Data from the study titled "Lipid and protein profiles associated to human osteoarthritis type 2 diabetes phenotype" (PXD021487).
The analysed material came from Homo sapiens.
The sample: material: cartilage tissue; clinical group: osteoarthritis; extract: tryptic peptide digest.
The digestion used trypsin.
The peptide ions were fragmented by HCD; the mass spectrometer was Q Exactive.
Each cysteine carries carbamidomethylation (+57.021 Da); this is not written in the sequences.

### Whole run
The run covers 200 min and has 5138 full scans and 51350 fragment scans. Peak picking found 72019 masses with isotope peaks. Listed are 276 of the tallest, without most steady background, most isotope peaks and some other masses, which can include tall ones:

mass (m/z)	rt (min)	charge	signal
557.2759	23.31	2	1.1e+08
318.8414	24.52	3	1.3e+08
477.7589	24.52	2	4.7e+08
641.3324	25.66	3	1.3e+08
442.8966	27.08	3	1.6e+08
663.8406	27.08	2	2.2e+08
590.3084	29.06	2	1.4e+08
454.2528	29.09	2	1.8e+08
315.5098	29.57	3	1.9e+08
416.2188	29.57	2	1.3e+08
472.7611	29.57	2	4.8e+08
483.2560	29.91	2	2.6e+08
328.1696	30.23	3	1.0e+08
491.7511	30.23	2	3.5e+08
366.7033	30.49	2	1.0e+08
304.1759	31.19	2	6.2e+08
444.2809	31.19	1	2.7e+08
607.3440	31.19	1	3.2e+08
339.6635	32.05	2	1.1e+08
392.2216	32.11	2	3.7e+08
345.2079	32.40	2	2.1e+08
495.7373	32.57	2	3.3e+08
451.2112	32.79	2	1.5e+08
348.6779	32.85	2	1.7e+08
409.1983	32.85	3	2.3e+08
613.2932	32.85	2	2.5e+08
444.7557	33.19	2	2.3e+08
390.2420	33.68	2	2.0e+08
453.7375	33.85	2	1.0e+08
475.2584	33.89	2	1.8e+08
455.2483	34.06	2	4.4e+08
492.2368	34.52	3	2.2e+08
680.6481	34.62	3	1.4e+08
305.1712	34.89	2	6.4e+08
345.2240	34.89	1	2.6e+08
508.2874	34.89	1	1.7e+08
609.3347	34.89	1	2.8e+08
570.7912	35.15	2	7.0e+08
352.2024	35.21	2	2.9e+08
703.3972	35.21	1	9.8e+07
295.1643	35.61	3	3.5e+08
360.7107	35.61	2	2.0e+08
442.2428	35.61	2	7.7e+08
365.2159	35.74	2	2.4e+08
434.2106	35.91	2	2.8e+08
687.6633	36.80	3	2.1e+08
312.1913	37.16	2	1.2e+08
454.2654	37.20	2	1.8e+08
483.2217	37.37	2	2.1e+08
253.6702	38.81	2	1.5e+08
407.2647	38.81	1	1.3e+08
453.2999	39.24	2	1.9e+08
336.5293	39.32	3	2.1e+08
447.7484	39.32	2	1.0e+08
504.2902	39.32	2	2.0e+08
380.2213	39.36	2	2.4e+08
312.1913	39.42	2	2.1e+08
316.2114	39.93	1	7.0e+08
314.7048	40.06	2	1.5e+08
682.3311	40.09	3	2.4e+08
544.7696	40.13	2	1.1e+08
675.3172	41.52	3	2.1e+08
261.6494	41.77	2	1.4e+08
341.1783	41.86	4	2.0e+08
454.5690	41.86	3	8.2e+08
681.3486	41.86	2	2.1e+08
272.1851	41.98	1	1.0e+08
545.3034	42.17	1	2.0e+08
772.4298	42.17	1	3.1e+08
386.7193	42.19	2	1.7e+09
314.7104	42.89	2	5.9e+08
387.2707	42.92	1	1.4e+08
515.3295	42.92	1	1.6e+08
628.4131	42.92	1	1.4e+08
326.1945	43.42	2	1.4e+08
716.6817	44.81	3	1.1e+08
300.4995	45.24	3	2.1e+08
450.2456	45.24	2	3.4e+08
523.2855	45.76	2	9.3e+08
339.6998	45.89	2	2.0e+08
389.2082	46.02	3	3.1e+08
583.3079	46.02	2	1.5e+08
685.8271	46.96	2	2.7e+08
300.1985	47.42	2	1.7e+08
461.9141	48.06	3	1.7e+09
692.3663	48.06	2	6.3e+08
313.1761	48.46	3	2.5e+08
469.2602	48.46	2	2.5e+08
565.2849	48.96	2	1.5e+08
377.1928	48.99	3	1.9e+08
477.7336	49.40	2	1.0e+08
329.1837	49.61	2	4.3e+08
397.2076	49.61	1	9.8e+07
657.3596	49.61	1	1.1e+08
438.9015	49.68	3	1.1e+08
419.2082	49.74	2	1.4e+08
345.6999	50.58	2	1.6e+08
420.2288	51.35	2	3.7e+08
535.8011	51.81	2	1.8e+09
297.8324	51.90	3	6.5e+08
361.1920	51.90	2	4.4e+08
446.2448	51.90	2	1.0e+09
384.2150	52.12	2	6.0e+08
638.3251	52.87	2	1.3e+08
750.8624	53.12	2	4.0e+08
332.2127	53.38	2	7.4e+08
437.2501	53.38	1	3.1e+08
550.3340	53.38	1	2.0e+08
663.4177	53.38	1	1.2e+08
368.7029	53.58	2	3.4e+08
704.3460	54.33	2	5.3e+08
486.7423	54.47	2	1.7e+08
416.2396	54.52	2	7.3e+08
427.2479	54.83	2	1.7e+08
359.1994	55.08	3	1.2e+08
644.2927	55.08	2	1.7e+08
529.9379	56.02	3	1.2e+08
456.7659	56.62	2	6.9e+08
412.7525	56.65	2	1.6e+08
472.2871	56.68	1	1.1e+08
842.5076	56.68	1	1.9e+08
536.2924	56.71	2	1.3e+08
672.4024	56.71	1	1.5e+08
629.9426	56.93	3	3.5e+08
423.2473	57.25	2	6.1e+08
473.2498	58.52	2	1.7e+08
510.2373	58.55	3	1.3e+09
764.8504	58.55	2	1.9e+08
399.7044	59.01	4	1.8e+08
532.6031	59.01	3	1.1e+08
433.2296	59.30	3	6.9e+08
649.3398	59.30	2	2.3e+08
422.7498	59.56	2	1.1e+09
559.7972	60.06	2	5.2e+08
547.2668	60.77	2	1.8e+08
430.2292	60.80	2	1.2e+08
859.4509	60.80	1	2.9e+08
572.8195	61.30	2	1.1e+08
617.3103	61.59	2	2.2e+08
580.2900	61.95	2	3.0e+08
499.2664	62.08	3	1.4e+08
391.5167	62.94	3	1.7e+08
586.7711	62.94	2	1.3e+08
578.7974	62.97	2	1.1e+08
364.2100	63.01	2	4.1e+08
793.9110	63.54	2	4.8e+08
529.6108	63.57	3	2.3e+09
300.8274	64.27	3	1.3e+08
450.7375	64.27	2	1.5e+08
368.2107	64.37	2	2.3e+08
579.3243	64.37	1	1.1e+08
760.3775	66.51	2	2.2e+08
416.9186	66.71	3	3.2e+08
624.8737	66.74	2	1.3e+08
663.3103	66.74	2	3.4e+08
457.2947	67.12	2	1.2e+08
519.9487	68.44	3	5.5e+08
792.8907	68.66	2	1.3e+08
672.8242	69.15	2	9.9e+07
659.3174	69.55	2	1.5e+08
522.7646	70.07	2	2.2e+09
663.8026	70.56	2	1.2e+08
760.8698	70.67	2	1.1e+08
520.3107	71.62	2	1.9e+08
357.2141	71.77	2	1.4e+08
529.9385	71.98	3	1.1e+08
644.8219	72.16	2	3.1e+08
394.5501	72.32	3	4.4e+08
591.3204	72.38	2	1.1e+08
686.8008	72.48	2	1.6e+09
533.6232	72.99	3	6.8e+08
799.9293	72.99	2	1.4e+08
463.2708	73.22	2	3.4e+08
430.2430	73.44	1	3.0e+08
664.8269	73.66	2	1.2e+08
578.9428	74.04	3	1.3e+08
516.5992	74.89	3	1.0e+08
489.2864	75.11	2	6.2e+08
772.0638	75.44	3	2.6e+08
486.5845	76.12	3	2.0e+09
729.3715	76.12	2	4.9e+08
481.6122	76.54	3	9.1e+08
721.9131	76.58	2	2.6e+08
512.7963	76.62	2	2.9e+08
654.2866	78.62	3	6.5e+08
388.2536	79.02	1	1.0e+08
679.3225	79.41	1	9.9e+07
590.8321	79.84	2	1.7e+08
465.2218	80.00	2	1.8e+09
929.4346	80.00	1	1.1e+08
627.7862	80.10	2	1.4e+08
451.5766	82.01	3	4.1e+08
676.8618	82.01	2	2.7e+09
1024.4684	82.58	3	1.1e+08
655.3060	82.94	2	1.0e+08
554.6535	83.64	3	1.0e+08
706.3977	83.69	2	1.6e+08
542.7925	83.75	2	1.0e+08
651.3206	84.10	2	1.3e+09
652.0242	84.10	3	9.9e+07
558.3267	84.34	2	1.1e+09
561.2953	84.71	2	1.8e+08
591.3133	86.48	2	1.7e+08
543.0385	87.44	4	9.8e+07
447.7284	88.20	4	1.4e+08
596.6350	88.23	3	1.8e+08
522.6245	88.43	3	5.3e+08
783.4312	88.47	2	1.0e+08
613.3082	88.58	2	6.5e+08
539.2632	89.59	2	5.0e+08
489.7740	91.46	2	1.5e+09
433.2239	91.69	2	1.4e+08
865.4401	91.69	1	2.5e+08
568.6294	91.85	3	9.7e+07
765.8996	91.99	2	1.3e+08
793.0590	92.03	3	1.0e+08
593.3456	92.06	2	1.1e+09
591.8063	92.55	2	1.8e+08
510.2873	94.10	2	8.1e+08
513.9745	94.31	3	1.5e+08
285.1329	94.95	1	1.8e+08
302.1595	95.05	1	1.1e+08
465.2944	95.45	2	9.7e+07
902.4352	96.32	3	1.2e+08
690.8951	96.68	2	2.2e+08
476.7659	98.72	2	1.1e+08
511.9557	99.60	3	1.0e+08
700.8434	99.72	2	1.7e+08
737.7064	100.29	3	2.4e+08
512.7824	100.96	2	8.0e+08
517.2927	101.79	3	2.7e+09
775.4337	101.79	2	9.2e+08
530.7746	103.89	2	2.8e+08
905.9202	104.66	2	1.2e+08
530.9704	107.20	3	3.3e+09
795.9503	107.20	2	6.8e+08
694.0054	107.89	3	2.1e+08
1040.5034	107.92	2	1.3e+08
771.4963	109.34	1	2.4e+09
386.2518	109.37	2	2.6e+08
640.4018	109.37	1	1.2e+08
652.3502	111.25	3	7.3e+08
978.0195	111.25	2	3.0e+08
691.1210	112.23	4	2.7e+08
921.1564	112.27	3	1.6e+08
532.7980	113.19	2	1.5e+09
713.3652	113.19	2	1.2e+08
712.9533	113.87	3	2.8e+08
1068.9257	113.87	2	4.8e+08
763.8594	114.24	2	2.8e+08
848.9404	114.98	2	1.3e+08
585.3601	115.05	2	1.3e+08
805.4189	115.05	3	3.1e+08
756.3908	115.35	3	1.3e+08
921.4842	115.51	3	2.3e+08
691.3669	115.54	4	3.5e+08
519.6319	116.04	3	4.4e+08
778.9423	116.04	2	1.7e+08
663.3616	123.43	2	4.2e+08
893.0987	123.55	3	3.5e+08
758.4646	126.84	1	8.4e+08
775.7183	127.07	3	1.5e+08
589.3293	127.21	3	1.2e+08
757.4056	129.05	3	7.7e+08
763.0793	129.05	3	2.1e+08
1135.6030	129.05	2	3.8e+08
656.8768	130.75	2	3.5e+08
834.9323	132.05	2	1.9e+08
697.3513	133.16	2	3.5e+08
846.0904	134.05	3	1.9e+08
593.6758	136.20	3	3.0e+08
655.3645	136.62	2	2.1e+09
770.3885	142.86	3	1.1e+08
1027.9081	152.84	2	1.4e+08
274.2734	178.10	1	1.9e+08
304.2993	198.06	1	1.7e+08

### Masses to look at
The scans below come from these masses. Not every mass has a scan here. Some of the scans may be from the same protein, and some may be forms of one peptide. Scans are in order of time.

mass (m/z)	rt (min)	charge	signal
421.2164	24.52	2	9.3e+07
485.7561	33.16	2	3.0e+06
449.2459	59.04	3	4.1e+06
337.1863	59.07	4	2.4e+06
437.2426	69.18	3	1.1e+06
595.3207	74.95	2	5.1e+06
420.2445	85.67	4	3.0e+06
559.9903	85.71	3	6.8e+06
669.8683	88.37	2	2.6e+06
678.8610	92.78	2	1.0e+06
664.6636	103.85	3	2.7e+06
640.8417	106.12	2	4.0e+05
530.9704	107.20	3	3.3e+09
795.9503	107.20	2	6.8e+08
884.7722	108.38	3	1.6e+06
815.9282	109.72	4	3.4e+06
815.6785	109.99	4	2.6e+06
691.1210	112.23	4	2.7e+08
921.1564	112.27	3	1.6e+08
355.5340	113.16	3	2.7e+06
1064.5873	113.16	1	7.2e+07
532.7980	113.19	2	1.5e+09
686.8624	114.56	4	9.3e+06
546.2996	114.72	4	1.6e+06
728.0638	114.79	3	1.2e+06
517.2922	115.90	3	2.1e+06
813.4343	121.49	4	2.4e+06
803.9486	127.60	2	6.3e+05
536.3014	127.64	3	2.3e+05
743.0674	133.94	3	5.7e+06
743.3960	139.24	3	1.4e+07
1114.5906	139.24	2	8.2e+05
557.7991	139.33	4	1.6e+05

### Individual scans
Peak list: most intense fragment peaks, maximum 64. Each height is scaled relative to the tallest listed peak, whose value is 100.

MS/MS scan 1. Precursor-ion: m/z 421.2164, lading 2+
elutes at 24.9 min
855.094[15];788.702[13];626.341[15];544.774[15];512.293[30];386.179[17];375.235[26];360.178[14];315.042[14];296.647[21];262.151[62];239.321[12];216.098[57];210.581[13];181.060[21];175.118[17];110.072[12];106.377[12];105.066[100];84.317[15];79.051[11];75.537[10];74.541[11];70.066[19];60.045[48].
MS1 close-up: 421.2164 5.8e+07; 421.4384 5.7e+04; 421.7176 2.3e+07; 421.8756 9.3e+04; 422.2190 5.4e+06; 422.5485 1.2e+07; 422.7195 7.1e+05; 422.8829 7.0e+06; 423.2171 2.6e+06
Assignments:
y2	262.151
b2	216.098
a1	60.045
y4	512.293
y3	375.235
y1	175.118
y5	626.341
H immonium	110.072
Matches:
* SQNHISR - secure

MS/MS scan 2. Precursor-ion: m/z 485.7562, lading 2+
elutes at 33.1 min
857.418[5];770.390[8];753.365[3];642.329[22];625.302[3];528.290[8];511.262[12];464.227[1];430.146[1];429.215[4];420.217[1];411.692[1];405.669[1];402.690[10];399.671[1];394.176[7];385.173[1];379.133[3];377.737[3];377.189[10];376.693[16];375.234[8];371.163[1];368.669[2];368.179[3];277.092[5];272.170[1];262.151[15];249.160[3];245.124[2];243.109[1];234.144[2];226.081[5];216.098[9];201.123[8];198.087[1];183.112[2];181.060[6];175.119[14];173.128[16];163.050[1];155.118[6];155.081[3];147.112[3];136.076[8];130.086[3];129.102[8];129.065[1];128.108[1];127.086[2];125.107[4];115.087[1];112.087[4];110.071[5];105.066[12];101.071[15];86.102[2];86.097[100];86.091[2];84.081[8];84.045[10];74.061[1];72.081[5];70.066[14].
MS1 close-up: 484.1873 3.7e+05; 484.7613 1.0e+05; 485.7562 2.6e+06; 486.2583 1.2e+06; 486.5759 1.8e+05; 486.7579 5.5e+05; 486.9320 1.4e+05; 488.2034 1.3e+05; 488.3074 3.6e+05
Against scan 1, this peptide measures about 129.08 Da heavier. The peaks in common include scan 1's y1, y2 and y3.
Assignments:
L/I immonium	86.097
y5	642.329
y6-H2O++	376.693
a2	173.128
Q immonium	101.071
y2	262.151
y1	175.119
y4-NH3	511.262
Q-NH3 immonium	84.045
y6-NH3++	377.189
internal-SQ	216.098
y3	375.234
y4	528.290
y6	770.390
b2	201.123
H immonium	110.071
y7	857.418
R-NH3 immonium	112.087
y7++	429.215
y5-NH3	625.302
y6-NH3	753.365
y2-NH3	245.124
b2-H2O	183.112
internal-SQ-H2O	198.087
internal-QN	243.109
Matches:
* LSQNH(+15.99)ISR - probable

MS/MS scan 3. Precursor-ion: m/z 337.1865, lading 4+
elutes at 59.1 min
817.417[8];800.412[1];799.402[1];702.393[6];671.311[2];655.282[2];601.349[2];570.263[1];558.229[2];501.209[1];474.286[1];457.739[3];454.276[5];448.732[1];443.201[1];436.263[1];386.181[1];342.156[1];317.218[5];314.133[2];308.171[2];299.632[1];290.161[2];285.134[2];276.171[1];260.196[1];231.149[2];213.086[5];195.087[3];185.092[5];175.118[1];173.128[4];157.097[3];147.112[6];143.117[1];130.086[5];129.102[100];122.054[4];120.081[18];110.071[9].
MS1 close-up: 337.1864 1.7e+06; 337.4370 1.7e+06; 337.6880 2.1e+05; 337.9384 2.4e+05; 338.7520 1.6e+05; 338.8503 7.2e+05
Assignments:
a2	129.102
F immonium	120.081
H immonium	110.071
y7	817.417
y1	147.112
y6	702.393
y4	454.276
y3	317.218
y1-NH3	130.086
internal-PD	213.086
internal-PD-CO	185.092
b2	157.097
internal-HG	195.087
y8++	457.739
internal-PDT	314.133
y5	601.349
internal-PDTFHG	655.282
internal-HGL	308.171
internal-FH	285.134
a3	276.171
internal-DTFH	501.209
internal-TFHG	443.201
y2	260.196
internal-TFH	386.181
y8-H2O++	448.732
y4-H2O	436.263
y7-H2O iso1	800.412
internal-FHG	342.156
y7-H2O	799.402
Matches:
* GVFKPDTFHGLK - secure

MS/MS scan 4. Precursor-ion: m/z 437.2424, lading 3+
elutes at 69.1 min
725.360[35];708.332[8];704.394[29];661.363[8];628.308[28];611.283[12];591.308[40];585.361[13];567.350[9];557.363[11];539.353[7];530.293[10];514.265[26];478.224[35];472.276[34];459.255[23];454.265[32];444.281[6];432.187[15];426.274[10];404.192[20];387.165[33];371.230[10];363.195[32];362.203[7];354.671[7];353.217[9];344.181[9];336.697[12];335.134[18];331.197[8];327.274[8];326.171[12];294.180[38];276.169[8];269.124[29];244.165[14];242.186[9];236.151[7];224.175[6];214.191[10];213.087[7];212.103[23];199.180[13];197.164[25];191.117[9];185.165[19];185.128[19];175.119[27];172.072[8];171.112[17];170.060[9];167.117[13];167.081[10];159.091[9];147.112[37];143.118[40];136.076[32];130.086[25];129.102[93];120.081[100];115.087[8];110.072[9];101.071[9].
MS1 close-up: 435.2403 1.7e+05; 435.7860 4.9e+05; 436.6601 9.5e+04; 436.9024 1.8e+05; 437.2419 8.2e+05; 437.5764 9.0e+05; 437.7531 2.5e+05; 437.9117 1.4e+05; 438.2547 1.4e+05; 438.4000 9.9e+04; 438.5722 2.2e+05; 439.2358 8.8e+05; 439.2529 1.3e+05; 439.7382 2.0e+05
Assignments:
F immonium	120.081
y1-H2O	129.102
y10++	591.308
y2	294.180
y1	147.112
y6	725.360
b4	472.276
b4-H2O	454.265
Y immonium	136.076
internal-PNG	269.124
y5	628.308
y4	514.265
y1-NH3	130.086
internal-PN	212.103
internal-NGY	335.134
internal-PNGY	432.187
b5	585.361
internal-IET-H2O	326.171
y5-NH3	611.283
a5	557.363
a2	214.191
b3	371.230
b5-H2O	567.350
b3-H2O	353.217
b2	242.186
internal-IET	344.181
y6-NH3	708.332
y2-H2O	276.169
internal-NG	172.072
y6-NH3++	354.671
a4	444.281
b2-H2O	224.175
Matches:
* KIETIPNGYFK - secure

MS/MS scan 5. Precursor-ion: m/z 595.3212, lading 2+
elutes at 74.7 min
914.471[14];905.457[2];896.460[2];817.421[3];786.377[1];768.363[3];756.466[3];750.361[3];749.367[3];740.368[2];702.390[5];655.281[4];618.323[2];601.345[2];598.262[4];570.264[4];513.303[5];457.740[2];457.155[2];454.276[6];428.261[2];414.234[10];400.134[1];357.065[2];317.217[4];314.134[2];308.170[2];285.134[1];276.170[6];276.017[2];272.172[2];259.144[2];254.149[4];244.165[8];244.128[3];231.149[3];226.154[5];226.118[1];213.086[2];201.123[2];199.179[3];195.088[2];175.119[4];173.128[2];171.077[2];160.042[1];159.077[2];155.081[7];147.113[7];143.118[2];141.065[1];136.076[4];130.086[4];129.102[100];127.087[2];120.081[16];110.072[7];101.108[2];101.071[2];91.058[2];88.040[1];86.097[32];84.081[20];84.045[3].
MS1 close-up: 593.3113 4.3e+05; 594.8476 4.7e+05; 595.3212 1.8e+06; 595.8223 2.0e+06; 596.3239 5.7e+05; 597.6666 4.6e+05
Against scan 3, this peptide measures about 156.09 Da lighter. Shared peaks include scan 3's y1, y3, y4, y5, y6, y7 and y8++.
Assignments:
y1-H2O	129.102
L/I immonium	86.097
K-NH3 immonium	84.081
F immonium	120.081
y8	914.471
H immonium	110.072
y1	147.113
y4	454.276
b2	276.170
y6	702.390
internal-PDTFHG	655.281
y3	317.217
y1-NH3	130.086
internal-PDTFH	598.262
y7	817.421
y8++	457.740
internal-PDT	314.134
internal-HGL	308.170
y8-H2O	896.460
b2-NH3	259.144
y5	601.345
K immonium	101.108
D immonium	88.040
Matches:
* FKPDTFHGLK - secure

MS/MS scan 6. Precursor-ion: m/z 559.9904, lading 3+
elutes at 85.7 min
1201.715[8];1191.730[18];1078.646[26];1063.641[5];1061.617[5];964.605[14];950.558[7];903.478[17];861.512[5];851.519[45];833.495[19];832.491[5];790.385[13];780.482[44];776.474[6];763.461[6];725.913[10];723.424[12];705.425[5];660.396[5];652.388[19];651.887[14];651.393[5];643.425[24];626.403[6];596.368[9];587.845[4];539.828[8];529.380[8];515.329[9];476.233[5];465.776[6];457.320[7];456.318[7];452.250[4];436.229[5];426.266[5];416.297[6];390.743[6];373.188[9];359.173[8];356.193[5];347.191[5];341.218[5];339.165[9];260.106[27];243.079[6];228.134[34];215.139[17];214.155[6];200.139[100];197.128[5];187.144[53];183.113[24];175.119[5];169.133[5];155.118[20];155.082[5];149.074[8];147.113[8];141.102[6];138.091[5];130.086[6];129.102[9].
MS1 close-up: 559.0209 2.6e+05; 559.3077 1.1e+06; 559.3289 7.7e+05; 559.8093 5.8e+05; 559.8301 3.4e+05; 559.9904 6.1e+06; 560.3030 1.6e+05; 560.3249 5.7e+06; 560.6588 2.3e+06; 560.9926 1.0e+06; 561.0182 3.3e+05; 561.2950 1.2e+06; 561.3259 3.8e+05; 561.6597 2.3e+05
Assignments:
a2	200.139
y7	851.519
y6	780.482
b2	228.134
internal-MQ	260.106
y9	1078.646
y5	643.425
y11-NH3++ iso1	652.388
y10	1191.730
y11-NH3++	651.887
y8	964.605
y12++	725.913
y10++	596.368
y1-H2O	129.102
internal-LMQ	373.188
y1	147.113
b3	359.173
y9++	539.828
y4	529.380
y6-NH3	763.461
y3	416.297
y1-NH3	130.086
y5-NH3	626.403
y6++	390.743
y9-NH3	1061.617
internal-LNL	341.218
y11++	660.396
internal-NLAH	436.229
internal-QLN	356.193
y7++	426.266
Matches:
* NLMQLNLAHNILRK - secure

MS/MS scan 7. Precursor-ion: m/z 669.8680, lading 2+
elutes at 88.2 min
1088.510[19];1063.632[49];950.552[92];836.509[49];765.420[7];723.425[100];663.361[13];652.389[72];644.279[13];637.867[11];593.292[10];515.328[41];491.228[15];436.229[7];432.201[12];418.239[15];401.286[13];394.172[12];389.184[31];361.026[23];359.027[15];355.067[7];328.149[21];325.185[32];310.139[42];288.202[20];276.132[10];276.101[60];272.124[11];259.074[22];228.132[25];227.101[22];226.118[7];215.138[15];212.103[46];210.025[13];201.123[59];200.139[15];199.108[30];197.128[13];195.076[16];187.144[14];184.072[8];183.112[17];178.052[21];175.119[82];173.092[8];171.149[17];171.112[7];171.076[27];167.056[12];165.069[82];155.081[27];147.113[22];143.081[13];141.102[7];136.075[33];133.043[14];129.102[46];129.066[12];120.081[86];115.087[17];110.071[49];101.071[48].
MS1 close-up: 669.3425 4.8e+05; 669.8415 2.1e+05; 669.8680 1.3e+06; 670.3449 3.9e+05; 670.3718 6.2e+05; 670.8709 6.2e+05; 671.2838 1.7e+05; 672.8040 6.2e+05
Assignments:
y6	723.425
y8	950.552
y1	175.119
y5	652.389
b2	276.101
y9	1063.632
H immonium	110.071
y7	836.509
Q immonium	101.071
b2-CH4SO	212.103
y4	515.328
b3-CH4SO	325.185
b3	389.184
b2-NH3	259.074
y2	288.202
y3	401.286
p-CH4SO++	637.867
internal-NLAH	436.229
Matches:
* M(+15.99)QLNLAHNILR - secure

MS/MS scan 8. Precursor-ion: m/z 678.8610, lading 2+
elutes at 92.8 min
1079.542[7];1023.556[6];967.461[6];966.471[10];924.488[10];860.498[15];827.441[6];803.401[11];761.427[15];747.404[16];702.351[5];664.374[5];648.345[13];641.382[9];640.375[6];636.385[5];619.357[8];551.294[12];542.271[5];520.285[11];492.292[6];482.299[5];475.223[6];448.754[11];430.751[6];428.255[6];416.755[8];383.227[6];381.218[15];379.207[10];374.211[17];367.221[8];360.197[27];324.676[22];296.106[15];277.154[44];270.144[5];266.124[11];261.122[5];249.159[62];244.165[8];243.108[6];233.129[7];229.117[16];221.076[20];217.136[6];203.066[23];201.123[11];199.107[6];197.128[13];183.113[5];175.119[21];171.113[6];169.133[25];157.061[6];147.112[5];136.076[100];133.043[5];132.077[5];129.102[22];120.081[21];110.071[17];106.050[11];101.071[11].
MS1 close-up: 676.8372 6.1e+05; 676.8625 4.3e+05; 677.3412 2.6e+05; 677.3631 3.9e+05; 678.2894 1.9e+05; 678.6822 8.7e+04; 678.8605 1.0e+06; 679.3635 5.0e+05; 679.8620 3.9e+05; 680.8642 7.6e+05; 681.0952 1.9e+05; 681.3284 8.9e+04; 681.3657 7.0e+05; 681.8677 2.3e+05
Assignments:
Y immonium	136.076
a2	169.133
y2-H2O	203.066
y2	221.076
b7++	374.211
H immonium	110.071
b7	747.404
b8	860.498
internal-PTAIHQ	648.345
b2	197.128
y1	106.050
Q immonium	101.071
internal-PTAIH	520.285
internal-IHQ	379.207
b6	619.357
b9	1023.556
internal-IHQL	492.292
internal-PTAI	383.227
b8++	430.751
internal-HQLY	542.271
b5	482.299
internal-PTA	270.144
Matches:
* VPTAIHQLYLDS - secure

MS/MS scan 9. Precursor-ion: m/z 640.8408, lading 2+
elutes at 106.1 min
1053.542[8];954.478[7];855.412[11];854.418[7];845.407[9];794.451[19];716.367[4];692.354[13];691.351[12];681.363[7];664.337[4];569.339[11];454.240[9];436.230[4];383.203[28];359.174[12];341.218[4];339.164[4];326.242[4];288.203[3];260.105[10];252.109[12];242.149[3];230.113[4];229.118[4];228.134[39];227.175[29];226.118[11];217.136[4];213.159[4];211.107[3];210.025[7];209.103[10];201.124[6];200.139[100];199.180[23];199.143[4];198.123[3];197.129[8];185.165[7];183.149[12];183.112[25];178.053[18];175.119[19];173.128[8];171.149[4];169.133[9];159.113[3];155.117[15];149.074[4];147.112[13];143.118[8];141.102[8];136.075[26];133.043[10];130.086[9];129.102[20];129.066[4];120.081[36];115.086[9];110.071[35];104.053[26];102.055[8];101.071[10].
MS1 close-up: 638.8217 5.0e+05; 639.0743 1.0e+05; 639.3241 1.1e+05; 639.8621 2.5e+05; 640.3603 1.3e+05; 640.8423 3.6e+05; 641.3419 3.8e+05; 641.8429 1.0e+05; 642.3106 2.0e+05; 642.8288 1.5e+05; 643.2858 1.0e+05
Compared with scan 6, the neutral mass is about 397.28 Da lighter. Recurring here: scan 6's b2 and b3. Moved by the same mass: scan 6's y6 to 383.203 (y3 here), y7 to 454.240 (y4 here), y9 to 681.363 (y6 here), y10 to 794.451 (y7 here).
Assignments:
a2	200.139
b2	228.134
H immonium	110.071
y3	383.203
M immonium	104.053
y7	794.451
b3	359.174
Q immonium	101.071
y4	454.240
y9	1053.542
y6	681.363
internal-LNL	341.218
y4-H2O	436.230
y2-NH3	229.118
y6-NH3	664.337
b2-NH3	211.107
Matches:
* NLMQLNLAHNI - secure

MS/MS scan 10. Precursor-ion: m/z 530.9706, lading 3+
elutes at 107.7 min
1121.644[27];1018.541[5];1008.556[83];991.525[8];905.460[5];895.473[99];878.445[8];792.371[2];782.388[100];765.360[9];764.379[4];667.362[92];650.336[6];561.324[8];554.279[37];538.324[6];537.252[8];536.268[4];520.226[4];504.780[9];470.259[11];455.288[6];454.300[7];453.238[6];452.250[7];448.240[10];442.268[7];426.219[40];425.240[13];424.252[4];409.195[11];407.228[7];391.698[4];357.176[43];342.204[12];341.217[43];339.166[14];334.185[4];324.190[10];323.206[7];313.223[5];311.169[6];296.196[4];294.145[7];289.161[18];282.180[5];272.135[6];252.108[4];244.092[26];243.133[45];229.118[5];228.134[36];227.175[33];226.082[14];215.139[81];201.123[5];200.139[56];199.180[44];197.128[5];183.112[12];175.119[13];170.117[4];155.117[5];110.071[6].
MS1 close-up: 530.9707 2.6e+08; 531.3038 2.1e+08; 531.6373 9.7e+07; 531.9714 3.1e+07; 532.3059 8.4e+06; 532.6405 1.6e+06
Assignments:
y6	782.388
y7	895.473
y5	667.362
y8	1008.556
a2	215.139
internal-NL-CO	200.139
b2	243.133
internal-LL-CO	199.180
internal-NLL	341.217
b3	357.176
y3	426.219
y4	554.279
internal-NL	228.134
internal-LL	227.175
y9	1121.644
internal-EN	244.092
y2	289.161
b3-H2O	339.166
internal-EN-H2O	226.082
y1	175.119
internal-LLD	342.204
y3-NH3	409.195
b4	470.259
y7++	448.240
y8++	504.780
y6-NH3	765.360
y8-NH3	991.525
y7-NH3	878.445
y9++	561.324
y4-NH3	537.252
a4	442.268
internal-NLLL	454.300
b4-H2O	452.250
y2-NH3	272.135
y5-NH3	650.336
b4-NH3	453.238
internal-LLLD	455.288
H immonium	110.071
internal-LD	229.118
internal-LD-CO	201.123
internal-HN	252.108
y4-H2O	536.268
y6++	391.698
y5++	334.185
y6-H2O	764.379
Matches:
* LENLLLLDLQHNR - secure

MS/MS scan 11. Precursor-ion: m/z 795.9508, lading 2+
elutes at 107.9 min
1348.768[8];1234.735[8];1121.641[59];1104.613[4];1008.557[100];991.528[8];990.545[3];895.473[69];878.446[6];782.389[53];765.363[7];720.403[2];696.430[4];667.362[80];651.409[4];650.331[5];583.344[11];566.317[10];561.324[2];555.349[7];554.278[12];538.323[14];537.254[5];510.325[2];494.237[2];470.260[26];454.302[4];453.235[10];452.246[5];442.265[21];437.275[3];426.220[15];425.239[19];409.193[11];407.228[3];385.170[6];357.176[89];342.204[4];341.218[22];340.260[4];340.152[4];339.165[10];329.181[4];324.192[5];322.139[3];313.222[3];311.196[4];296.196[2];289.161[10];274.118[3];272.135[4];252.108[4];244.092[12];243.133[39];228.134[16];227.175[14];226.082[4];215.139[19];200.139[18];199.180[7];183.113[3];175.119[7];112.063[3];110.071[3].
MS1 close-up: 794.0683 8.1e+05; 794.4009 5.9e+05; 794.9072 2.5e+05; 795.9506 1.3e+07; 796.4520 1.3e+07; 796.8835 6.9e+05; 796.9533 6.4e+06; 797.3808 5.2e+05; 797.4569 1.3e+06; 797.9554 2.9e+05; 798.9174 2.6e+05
The same neutral mass as scan 10, at another charge and at about the same time. Shared peaks include scan 10's y3, y4, y5, y6, y7, y8, y9 and y9++.
Assignments:
y8	1008.557
b3	357.176
y5	667.362
y7	895.473
y9	1121.641
y6	782.389
b2	243.133
b4	470.260
internal-NLL	341.218
a4	442.265
a2	215.139
internal-NL-CO	200.139
internal-NL	228.134
y3	426.220
internal-LL	227.175
internal-EN	244.092
y4	554.278
y3-NH3	409.193
b5	583.344
b4-NH3	453.235
y2	289.161
b5-NH3	566.317
b3-H2O	339.165
y11	1348.768
y10	1234.735
y8-NH3	991.528
internal-LL-CO	199.180
y1	175.119
a5	555.349
y6-NH3	765.363
y7-NH3	878.446
b4-H2O	452.246
y5-NH3	650.331
y4-NH3	537.254
internal-LLD	342.204
internal-EN-H2O	226.082
internal-LLL	340.260
internal-HN	252.108
y9-NH3	1104.613
a3	329.181
y2-NH3	272.135
internal-NLLL	454.302
b6	696.430
b3-NH3	340.152
y8-H2O	990.545
H immonium	110.071
y9++	561.324
internal-DLQH	494.237
Matches:
* LENLLLLDLQHNR - secure

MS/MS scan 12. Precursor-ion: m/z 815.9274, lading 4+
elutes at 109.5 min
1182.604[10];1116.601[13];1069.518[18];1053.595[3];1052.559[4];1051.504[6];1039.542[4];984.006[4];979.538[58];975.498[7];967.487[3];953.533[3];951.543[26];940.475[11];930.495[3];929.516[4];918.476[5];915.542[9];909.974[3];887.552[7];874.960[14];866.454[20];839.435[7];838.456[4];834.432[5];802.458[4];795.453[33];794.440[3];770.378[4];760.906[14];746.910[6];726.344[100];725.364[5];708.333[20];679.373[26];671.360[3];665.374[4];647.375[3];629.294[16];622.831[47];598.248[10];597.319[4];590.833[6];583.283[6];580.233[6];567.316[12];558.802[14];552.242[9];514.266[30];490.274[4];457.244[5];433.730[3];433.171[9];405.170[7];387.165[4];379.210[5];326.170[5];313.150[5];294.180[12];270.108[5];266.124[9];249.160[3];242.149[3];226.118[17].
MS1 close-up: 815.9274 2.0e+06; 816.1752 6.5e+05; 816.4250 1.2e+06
Assignments:
y6	726.344
b9	979.538
b11++	622.831
y4	514.266
a9	951.543
b12++	679.373
b8	866.454
y9	1069.518
y5	629.294
b13++	760.906
b10++	558.802
b15++	874.960
b10	1116.601
y2	294.180
y8	940.475
y10	1182.604
b9-CH4SO	915.542
internal-PN(+0.98)GY	433.171
internal-HQ	266.124
b17++	975.498
y7	839.435
y9-H2O	1051.504
internal-PN(+0.98)G	270.108
y3	457.244
b16++	918.476
internal-IHQ	379.210
internal-IPN(+0.98)	326.170
a8	838.456
b5	597.319
b18++	1039.542
b9++	490.274
b8-CH4SO	802.458
internal-QL	242.149
b8++	433.730
Matches:
* M(+15.99)PPRVPTAIHQLYLDSNKIETIPN(+0.98)GYFK isolated at M+1 - probable

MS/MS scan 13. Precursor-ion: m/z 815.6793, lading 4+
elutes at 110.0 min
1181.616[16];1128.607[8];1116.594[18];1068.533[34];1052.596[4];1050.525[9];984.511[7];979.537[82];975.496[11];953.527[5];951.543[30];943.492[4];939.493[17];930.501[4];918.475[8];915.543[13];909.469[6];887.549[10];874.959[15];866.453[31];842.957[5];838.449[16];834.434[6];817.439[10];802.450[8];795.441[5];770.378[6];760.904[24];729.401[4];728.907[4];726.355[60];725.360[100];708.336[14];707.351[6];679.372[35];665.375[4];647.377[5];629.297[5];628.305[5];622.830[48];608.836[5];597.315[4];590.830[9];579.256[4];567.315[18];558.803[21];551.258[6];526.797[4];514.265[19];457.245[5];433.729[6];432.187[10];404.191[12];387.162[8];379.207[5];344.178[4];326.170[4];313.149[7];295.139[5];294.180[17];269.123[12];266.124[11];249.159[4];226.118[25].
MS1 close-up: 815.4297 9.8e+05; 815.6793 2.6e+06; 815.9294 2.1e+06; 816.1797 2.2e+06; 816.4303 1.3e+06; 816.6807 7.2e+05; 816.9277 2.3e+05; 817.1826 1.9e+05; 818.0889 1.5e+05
Assignments:
y6	725.360
b9	979.537
b11++	622.830
b12++	679.372
y9	1068.533
b8	866.453
a9	951.543
b13++	760.904
b10++	558.803
y4	514.265
b10	1116.594
y8	939.493
y2	294.180
y10	1181.616
y7	838.449
b15++	874.959
y6-NH3	708.336
b9-CH4SO	915.543
internal-PNG	269.123
internal-HQ	266.124
b17++	975.496
b14++	817.439
internal-PNGY	432.187
y9-H2O	1050.525
b16++	918.475
b8-CH4SO	802.450
b8++	433.729
b16-H2O++	909.469
y3	457.245
internal-IHQ	379.207
y5	628.305
b10-CH4SO	1052.596
internal-IET-H2O	326.170
internal-IET	344.178
internal-PNGYF	579.256
b5	597.315
Matches:
* M(+15.99)PPRVPTAIHQLYLDSNKIETIPNGYFK isolated at M+1 - outside chance
* MPP(+15.99)RVPTAIHQLYLDSNKIETIPNGYFK isolated at M+1 - outside chance
* MP(+15.99)PRVPTAIHQLYLDSNKIETIPNGYFK isolated at M+1 - outside chance
* MPPRVP(+15.99)TAIHQLYLDSNKIETIPNGYFK isolated at M+1 - outside chance
The site of the modification is ambiguous.

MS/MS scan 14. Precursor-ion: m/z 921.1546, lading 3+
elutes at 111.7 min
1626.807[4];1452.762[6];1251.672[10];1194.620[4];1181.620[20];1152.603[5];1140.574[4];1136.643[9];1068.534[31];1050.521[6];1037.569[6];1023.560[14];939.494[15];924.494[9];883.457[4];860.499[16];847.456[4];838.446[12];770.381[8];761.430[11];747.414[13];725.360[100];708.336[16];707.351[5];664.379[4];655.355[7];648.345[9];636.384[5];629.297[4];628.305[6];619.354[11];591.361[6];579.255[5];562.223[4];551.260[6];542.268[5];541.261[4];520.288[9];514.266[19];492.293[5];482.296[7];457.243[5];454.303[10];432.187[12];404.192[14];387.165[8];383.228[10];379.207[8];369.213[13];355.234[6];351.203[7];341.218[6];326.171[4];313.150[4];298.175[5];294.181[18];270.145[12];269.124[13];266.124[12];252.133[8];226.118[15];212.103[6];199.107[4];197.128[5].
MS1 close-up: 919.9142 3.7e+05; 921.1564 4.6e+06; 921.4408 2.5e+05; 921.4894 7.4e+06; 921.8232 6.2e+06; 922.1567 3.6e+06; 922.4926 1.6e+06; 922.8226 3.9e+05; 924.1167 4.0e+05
Against scan 8, the neutral mass is about 1404.73 Da heavier. Recurring here: that scan's b2, b5, b6, b7, b8 and b9.
Assignments:
y6	725.360
y9	1068.534
y10	1181.620
y4	514.266
y2	294.181
b8	860.499
y6-NH3	708.336
y8	939.494
b9	1023.560
b4	369.213
internal-PNG	269.124
b7	747.414
internal-PTA	270.145
y7	838.446
internal-HQ	266.124
internal-PNGY	432.187
b6	619.354
b11	1251.672
internal-PTAI	383.228
a5	454.303
internal-PTAIHQ	648.345
internal-PTAIH	520.288
b10	1136.643
internal-IHQ	379.207
internal-PTA-H2O	252.133
y11++	655.355
b5	482.296
b4-H2O	351.203
a6	591.361
a4	341.218
internal-PN	212.103
y5	628.305
y9-H2O	1050.521
b2	197.128
internal-PNGYF	579.255
y3	457.243
internal-HQLY	542.268
b3	298.175
internal-IHQL	492.293
y19++	1140.574
internal-PT	199.107
Matches:
* VPTAIHQLYLDSNKIETIPNGYFK - secure

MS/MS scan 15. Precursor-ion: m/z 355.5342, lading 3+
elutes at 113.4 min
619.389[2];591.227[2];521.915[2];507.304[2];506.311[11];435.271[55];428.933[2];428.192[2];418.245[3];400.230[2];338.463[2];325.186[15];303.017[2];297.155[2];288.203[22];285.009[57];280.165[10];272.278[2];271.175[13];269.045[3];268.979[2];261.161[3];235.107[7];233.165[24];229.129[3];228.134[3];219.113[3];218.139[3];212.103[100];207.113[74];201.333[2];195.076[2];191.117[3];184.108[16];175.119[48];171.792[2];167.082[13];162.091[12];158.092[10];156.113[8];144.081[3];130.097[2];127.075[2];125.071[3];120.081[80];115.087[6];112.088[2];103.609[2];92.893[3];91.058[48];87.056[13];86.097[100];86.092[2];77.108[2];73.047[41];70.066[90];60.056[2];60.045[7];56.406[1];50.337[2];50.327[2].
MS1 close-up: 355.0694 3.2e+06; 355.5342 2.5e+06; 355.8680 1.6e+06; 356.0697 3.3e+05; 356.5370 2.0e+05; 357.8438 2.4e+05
Assignments:
L/I immonium	86.097
internal-PN	212.103
P immonium	70.066
F immonium	120.081
a2	207.113
y3	435.271
y1	175.119
internal-FI-CO	233.165
y2	288.203
internal-PN-CO	184.108
internal-PNL	325.186
y2-NH3	271.175
N immonium	87.056
y4	506.311
y1-NH3	158.092
a1	60.045
b2	235.107
y3-NH3	418.245
internal-AF	219.113
internal-AF-CO	191.117
internal-FI	261.161
y3++	218.139
internal-NL	228.134
R-NH3 immonium	112.088
y5	619.389
b4-H2O	428.192
Matches:
* SFPNLAFIR - secure

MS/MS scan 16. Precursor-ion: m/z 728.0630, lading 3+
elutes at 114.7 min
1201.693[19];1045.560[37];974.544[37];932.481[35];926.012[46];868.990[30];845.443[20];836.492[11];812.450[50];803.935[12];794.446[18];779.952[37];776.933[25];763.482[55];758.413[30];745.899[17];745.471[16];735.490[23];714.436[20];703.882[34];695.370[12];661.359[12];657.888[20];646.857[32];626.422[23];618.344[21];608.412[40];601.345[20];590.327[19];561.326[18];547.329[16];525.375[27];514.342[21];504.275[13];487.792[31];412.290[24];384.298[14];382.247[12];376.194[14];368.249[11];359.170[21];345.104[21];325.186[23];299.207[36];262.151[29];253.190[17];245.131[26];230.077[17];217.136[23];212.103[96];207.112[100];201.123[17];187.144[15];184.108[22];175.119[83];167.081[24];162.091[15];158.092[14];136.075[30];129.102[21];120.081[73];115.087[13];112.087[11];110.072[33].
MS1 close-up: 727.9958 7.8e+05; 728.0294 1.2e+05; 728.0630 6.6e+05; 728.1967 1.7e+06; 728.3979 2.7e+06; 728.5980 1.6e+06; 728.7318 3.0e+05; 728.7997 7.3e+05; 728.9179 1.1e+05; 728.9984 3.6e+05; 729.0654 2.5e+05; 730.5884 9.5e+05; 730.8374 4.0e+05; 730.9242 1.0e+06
Assignments:
a2	207.112
y1	175.119
F immonium	120.081
y13++	812.450
y15++	926.012
y16++	974.544
y10++	646.857
Y immonium	136.075
y14++	868.990
y12++	776.933
internal-PNL	325.186
internal-FPN	359.170
y1-NH3	158.092
y4	504.275
y13-NH3++	803.935
R-NH3 immonium	112.087
Matches:
* SFPNLAFIRLNYNKLTDR - probable

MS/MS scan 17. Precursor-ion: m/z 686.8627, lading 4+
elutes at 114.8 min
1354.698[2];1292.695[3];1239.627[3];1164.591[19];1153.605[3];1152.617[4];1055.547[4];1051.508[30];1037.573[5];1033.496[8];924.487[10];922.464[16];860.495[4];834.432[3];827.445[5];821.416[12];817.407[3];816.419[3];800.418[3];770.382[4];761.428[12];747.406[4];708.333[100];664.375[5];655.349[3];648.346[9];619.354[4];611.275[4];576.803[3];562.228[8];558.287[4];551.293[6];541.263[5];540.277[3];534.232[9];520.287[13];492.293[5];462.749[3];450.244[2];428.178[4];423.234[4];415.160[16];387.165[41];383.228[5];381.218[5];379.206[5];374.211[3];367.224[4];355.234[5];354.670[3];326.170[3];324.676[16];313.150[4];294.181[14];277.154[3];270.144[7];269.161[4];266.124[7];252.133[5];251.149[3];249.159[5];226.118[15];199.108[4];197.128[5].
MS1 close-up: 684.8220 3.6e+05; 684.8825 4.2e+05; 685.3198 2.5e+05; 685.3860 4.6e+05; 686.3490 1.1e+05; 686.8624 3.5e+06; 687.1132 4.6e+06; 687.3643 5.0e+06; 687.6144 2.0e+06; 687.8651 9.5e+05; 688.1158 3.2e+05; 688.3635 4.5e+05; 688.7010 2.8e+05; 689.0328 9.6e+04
Compared with scan 14, the neutral mass is about 17.02 Da lighter. Shared peaks include that scan's b2, b6, b7, b8 and y2. Moved by the same mass: scan 14's y5 to 611.275, y6 to 708.333, y7 to 821.416, y8 to 922.464, y9 to 1051.508.
Assignments:
y6	708.333
y9	1051.508
y10	1164.591
internal-PN(-17.03)GY	415.160
y8	922.464
y2	294.181
internal-PTAIH	520.287
y7	821.416
internal-PTAIHQ	648.346
internal-PN(-17.03)GYF	562.228
y9-H2O	1033.496
internal-HQ	266.124
internal-PTA	270.144
internal-IHQ	379.206
internal-PTA-H2O	252.133
internal-PTAI	383.228
internal-IHQL	492.293
b2	197.128
b6	619.354
y5	611.275
internal-PT	199.108
internal-TAIH	423.234
b7	747.406
b8	860.495
y2-NH3	277.154
y6++	354.670
internal-IH	251.149
y11	1292.695
b7++	374.211
y21+++	816.419
internal-AIHQ	450.244
Matches:
* VPTAIHQLYLDSNKIETIPN(-17.03)GYFK - favoured

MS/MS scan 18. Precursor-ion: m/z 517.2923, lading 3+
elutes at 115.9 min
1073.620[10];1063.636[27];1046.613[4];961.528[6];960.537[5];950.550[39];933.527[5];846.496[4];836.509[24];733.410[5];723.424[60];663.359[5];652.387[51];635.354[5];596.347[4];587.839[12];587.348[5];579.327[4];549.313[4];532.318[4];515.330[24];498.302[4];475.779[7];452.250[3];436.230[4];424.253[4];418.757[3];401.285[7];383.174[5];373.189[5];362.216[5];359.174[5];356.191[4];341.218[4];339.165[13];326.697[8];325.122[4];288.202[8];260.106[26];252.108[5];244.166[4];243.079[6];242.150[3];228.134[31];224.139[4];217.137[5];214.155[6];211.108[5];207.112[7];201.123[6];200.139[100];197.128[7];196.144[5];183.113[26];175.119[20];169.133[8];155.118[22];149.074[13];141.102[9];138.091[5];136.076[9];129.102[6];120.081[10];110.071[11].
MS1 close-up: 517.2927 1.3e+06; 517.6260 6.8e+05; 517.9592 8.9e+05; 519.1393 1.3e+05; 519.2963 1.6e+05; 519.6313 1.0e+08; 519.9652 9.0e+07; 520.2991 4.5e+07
Compared with scan 6, this peptide measures about 128.09 Da lighter. Shared peaks include that scan's b2 and b3. Shifted by that mass, divided by the ion's charge: scan 6's y3 to 288.202 (y2 here), y4 to 401.285 (y3 here), y5 to 515.330 (y4 here), y6 to 652.387 (y5 here), y6++ to 326.697 (y5++ here).
Assignments:
a2	200.139
y6	723.424
y5	652.387
y8	950.550
b2	228.134
y9	1063.636
internal-MQ	260.106
y7	836.509
y4	515.330
y1	175.119
y10-NH3++	587.839
H immonium	110.071
y5++	326.697
y2	288.202
y8++	475.779
y3	401.285
internal-QL-CO	214.155
y8-NH3	933.527
internal-LMQ	373.189
internal-HN	252.108
b3	359.174
y5-NH3	635.354
b2-NH3	211.108
y6++	362.216
y9-NH3	1046.613
y4-NH3	498.302
internal-NLAH	436.230
internal-LNL	341.218
internal-QLN	356.191
y9++	532.318
y10++	596.347
y7++	418.757
internal-QL	242.150
Matches:
* NLMQLNLAHNILR - secure

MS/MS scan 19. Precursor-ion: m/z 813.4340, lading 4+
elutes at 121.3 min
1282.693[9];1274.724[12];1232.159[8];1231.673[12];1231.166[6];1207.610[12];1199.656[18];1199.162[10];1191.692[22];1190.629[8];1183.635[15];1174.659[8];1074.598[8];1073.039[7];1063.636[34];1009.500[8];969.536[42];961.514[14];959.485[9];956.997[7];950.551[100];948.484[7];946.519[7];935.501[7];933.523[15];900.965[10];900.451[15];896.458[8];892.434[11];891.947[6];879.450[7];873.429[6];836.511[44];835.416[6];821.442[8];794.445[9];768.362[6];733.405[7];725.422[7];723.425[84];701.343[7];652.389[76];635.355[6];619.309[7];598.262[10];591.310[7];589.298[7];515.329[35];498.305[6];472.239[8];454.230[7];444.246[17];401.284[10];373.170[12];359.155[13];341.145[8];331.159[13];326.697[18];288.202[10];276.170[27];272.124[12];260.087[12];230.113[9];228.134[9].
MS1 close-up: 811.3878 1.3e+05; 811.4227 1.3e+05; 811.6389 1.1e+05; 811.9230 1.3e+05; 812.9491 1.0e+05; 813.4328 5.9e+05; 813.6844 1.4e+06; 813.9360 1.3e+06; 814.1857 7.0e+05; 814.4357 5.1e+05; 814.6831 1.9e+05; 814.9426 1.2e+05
Against scan 7, this peptide measures about 1911.99 Da heavier. Recurring here: that scan's y2, y3, y4, y5, y6, y7, y8 and y9.
Assignments:
y8	950.551
y6	723.425
y5	652.389
y7	836.511
y4	515.329
y9	1063.636
internal-FK	276.170
y10	1191.692
y5++	326.697
a5	444.246
b16++	900.451
y8-NH3	933.523
internal-SDGV	359.155
b4	373.170
y11-CH4SO	1274.724
internal-DGV	272.124
internal-SDG	260.087
y3	401.284
internal-PDTFH	598.262
y2	288.202
b9	959.485
internal-NL	228.134
y10-NH3	1174.659
b5	472.239
b13++	701.343
b6	619.309
b17++	956.997
b5-H2O	454.230
a6	591.310
b17-NH3++	948.484
y4-NH3	498.305
y5-NH3	635.355
b16-NH3++	891.947
Matches:
* LSDGVFKPDTFHGLK(+43.01)NLM(+15.99)QLNLAHNILR - favoured
* LSDGVFK(+43.01)PDTFHGLKNLM(+15.99)QLNLAHNILR - outside chance
The site of the modification is ambiguous.

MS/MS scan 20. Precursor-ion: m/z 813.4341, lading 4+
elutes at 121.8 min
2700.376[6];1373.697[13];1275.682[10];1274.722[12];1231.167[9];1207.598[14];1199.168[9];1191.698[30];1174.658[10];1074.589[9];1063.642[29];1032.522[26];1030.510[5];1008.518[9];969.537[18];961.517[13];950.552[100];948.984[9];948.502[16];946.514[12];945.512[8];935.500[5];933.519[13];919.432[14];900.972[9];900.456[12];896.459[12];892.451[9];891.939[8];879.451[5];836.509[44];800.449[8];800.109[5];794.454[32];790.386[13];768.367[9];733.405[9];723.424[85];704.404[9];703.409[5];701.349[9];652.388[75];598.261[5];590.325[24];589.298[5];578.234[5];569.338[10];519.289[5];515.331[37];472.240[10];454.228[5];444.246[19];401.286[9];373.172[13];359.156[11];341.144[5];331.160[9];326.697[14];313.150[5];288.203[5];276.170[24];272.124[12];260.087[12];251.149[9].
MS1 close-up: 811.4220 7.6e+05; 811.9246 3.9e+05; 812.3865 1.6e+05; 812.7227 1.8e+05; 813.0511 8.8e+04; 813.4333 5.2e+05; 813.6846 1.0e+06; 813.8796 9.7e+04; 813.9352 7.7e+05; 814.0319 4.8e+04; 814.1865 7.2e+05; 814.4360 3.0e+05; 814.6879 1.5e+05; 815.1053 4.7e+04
Assignments:
y8	950.552
y6	723.424
y5	652.388
y7	836.509
y4	515.331
y10	1191.698
y9	1063.642
a5	444.246
y5++	326.697
b4	373.172
y8-NH3	933.519
internal-SDG	260.087
internal-DGV	272.124
b16++	900.456
internal-SDGV	359.156
b5	472.240
y10-NH3	1174.658
y18++	1074.589
y3	401.286
y21++	1231.167
y21-CH4SO++	1199.168
b16-NH3++	891.939
y2	288.203
b18++	1030.510
b5-H2O	454.228
internal-PDTFH	598.261
Matches:
* LSDGVFK(+43.01)PDTFHGLKNLM(+15.99)QLNLAHNILR - outside chance
* LSDGVFKPDTFHGLK(+43.01)NLM(+15.99)QLNLAHNILR - outside chance
The site of the modification is ambiguous.

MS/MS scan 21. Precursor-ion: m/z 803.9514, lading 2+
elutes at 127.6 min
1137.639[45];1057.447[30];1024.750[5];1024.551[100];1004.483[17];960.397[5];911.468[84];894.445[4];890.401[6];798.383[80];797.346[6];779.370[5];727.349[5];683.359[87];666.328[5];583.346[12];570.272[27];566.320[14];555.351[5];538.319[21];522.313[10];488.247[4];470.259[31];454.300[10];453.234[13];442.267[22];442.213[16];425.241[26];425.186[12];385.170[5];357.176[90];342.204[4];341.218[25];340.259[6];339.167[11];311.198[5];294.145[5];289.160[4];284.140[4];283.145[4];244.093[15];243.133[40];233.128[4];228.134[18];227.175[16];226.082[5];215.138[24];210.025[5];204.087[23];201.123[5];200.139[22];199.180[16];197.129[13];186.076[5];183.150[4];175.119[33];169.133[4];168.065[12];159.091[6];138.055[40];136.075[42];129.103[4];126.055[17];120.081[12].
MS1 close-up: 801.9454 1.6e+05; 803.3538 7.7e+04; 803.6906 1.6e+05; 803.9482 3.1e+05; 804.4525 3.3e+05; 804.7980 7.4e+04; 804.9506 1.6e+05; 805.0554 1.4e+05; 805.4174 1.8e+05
Against scan 10, the neutral mass is about 16.00 Da heavier. Shared peaks include scan 10's b2, b3, b4, y1 and y2. Shifted by that mass: that scan's y3 to 442.213, y4 to 570.272, y5 to 683.359, y6 to 798.383, y7 to 911.468.
Assignments:
y8	1024.551
b3	357.176
y5	683.359
y7	911.468
y6	798.383
y9	1137.639
b2	243.133
y1	175.119
b4	470.259
y4	570.272
internal-NLL	341.218
a2	215.138
a4	442.267
internal-NL-CO	200.139
internal-NL	228.134
internal-LL	227.175
internal-LL-CO	199.180
y3	442.213
internal-EN	244.093
b5-NH3	566.320
b4-NH3	453.234
y3-NH3	425.186
b5	583.346
b3-H2O	339.167
internal-NLLL	454.300
internal-LLL	340.259
a5	555.351
y5-NH3	666.328
internal-EN-H2O	226.082
y2	289.160
internal-LLD	342.204
y7-NH3	894.445
Matches:
* LENLLLLDLQH(+15.99)NR - probable

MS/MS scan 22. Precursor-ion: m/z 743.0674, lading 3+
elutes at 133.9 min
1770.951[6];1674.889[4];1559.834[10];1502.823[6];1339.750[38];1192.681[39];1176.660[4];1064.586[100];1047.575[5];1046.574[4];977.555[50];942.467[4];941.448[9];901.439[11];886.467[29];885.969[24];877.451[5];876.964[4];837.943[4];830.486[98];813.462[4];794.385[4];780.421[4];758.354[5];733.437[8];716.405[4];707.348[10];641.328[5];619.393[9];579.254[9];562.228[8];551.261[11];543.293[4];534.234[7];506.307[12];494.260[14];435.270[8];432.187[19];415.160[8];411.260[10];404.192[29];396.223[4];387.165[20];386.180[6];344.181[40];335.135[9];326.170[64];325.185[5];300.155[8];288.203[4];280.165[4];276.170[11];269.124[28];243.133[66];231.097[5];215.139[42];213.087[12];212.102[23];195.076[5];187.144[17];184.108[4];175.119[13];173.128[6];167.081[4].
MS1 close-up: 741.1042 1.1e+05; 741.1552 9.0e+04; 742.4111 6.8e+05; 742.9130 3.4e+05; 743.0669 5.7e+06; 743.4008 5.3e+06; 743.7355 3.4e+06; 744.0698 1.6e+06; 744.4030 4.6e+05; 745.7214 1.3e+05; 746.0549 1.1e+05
Relative to scan 15, the neutral mass is about 1162.60 Da heavier. Recurring here: scan 15's y1, y2, y3, y4 and y5.
Assignments:
y9	1064.586
y7	830.486
b2	243.133
b3-H2O	326.170
y8	977.555
a2	215.139
b3	344.181
y10	1192.681
y11	1339.750
y15++ iso1	886.467
internal-PNG	269.124
y15++	885.969
internal-PN	212.102
internal-PNGY	432.187
y1	175.119
y4	506.307
internal-ET-H2O	213.087
internal-FK	276.170
y13	1559.834
internal-PNGYFK	707.348
internal-NGY	335.135
internal-PNGYF	579.254
y5	619.393
y6	733.437
y3	435.270
y12	1502.823
internal-IPN	325.185
y15-NH3++	877.451
internal-ET	231.097
y9-H2O iso1	1047.575
y7-NH3	813.462
internal-PNLA	396.223
y13++	780.421
y2	288.203
y15-H2O++	876.964
y9-H2O	1046.574
internal-PN-CO	184.108
y6-NH3	716.405
internal-PNLAF	543.293
Matches:
* IETIPNGYFKSFPNLAFIR - secure

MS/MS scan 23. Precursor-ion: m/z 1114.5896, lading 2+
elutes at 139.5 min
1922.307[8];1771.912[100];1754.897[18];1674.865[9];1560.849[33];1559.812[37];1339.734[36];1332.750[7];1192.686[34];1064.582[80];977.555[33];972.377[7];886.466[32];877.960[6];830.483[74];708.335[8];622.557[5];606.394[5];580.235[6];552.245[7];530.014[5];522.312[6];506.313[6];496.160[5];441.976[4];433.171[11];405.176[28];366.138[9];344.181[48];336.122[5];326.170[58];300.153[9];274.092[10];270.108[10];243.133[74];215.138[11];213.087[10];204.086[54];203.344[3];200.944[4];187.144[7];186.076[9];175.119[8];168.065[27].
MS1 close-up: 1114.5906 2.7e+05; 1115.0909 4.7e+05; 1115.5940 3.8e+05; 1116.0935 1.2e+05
Against scan 22, the neutral mass is about 0.98 Da heavier. Recurring here: scan 22's y1, y4, y7, y8, y9, y10, y11 and y13. Moved by the same mass, divided by the ion's charge: scan 22's y15++ to 886.466.
Assignments:
y15	1771.912
y9	1064.582
b2	243.133
y7	830.483
b3-H2O	326.170
b3	344.181
y13	1559.812
y11	1339.734
y10	1192.686
y8	977.555
y15++	886.466
y15-NH3	1754.897
a2	215.138
internal-PN(+0.98)GY	433.171
internal-PN(+0.98)G	270.108
internal-PN(+0.98)	213.087
y14	1674.865
internal-PN(+0.98)GYFK	708.335
y1	175.119
y4	506.313
y15-NH3++	877.960
internal-PN(+0.98)GYF	580.235
Matches:
* IETIPN(+0.98)GYFKSFPNLAFIR - probable

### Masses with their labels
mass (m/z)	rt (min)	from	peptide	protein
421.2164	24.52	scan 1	SQNHISR	PRELP
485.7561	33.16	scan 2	LSQNH(+15.99)ISR	PRELP
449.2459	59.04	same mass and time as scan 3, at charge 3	GVFKPDTFHGLK	PRELP
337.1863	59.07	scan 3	GVFKPDTFHGLK	PRELP
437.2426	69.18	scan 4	KIETIPNGYFK	PRELP
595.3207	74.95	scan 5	FKPDTFHGLK	PRELP
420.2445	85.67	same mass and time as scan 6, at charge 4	NLMQLNLAHNILRK	PRELP
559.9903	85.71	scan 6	NLMQLNLAHNILRK	PRELP
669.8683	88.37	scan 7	M(+15.99)QLNLAHNILR	PRELP
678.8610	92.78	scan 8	VPTAIHQLYLDS	PRELP
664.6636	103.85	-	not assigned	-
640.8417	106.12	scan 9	NLMQLNLAHNI	PRELP
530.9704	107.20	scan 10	LENLLLLDLQHNR	PRELP
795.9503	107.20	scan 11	LENLLLLDLQHNR	PRELP
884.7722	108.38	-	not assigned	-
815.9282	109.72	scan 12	M(+15.99)PPRVPTAIHQLYLDSNKIETIPN(+0.98)GYFK isolated at M+1	PRELP
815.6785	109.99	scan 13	M(+15.99)PPRVPTAIHQLYLDSNKIETIPNGYFK isolated at M+1 (site uncertain)	PRELP
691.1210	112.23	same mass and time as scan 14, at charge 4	VPTAIHQLYLDSNKIETIPNGYFK	PRELP
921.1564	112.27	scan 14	VPTAIHQLYLDSNKIETIPNGYFK	PRELP
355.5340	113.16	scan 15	SFPNLAFIR	PRELP
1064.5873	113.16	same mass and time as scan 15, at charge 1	SFPNLAFIR	PRELP
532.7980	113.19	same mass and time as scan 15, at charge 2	SFPNLAFIR	PRELP
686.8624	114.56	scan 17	VPTAIHQLYLDSNKIETIPN(-17.03)GYFK (uncertain)	PRELP, if the peptide is right
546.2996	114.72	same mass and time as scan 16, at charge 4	SFPNLAFIRLNYNKLTDR	PRELP
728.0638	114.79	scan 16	SFPNLAFIRLNYNKLTDR	PRELP
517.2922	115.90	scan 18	NLMQLNLAHNILR	PRELP
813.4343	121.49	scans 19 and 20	LSDGVFKPDTFHGLK(+43.01)NLM(+15.99)QLNLAHNILR (site uncertain)	PRELP
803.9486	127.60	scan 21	LENLLLLDLQH(+15.99)NR	PRELP
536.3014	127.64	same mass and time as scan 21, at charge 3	LENLLLLDLQH(+15.99)NR	PRELP
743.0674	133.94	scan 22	IETIPNGYFKSFPNLAFIR	PRELP
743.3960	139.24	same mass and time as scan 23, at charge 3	IETIPN(+0.98)GYFKSFPNLAFIR	PRELP
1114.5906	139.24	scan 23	IETIPN(+0.98)GYFKSFPNLAFIR	PRELP
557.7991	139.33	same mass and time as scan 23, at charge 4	IETIPN(+0.98)GYFKSFPNLAFIR	PRELP

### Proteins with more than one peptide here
- Scans 1, 2, 3, 4, 5, 6, 7, 8, 9, 10, 11, 12, 13, 14, 15, 16, 18, 19, 21, 22 and 23: 17 peptides of Prolargin (PRELP, P51888). These scans cover residues 178-185 and 194-281 of its 382 residues. Scans 17 and 20 may belong here too.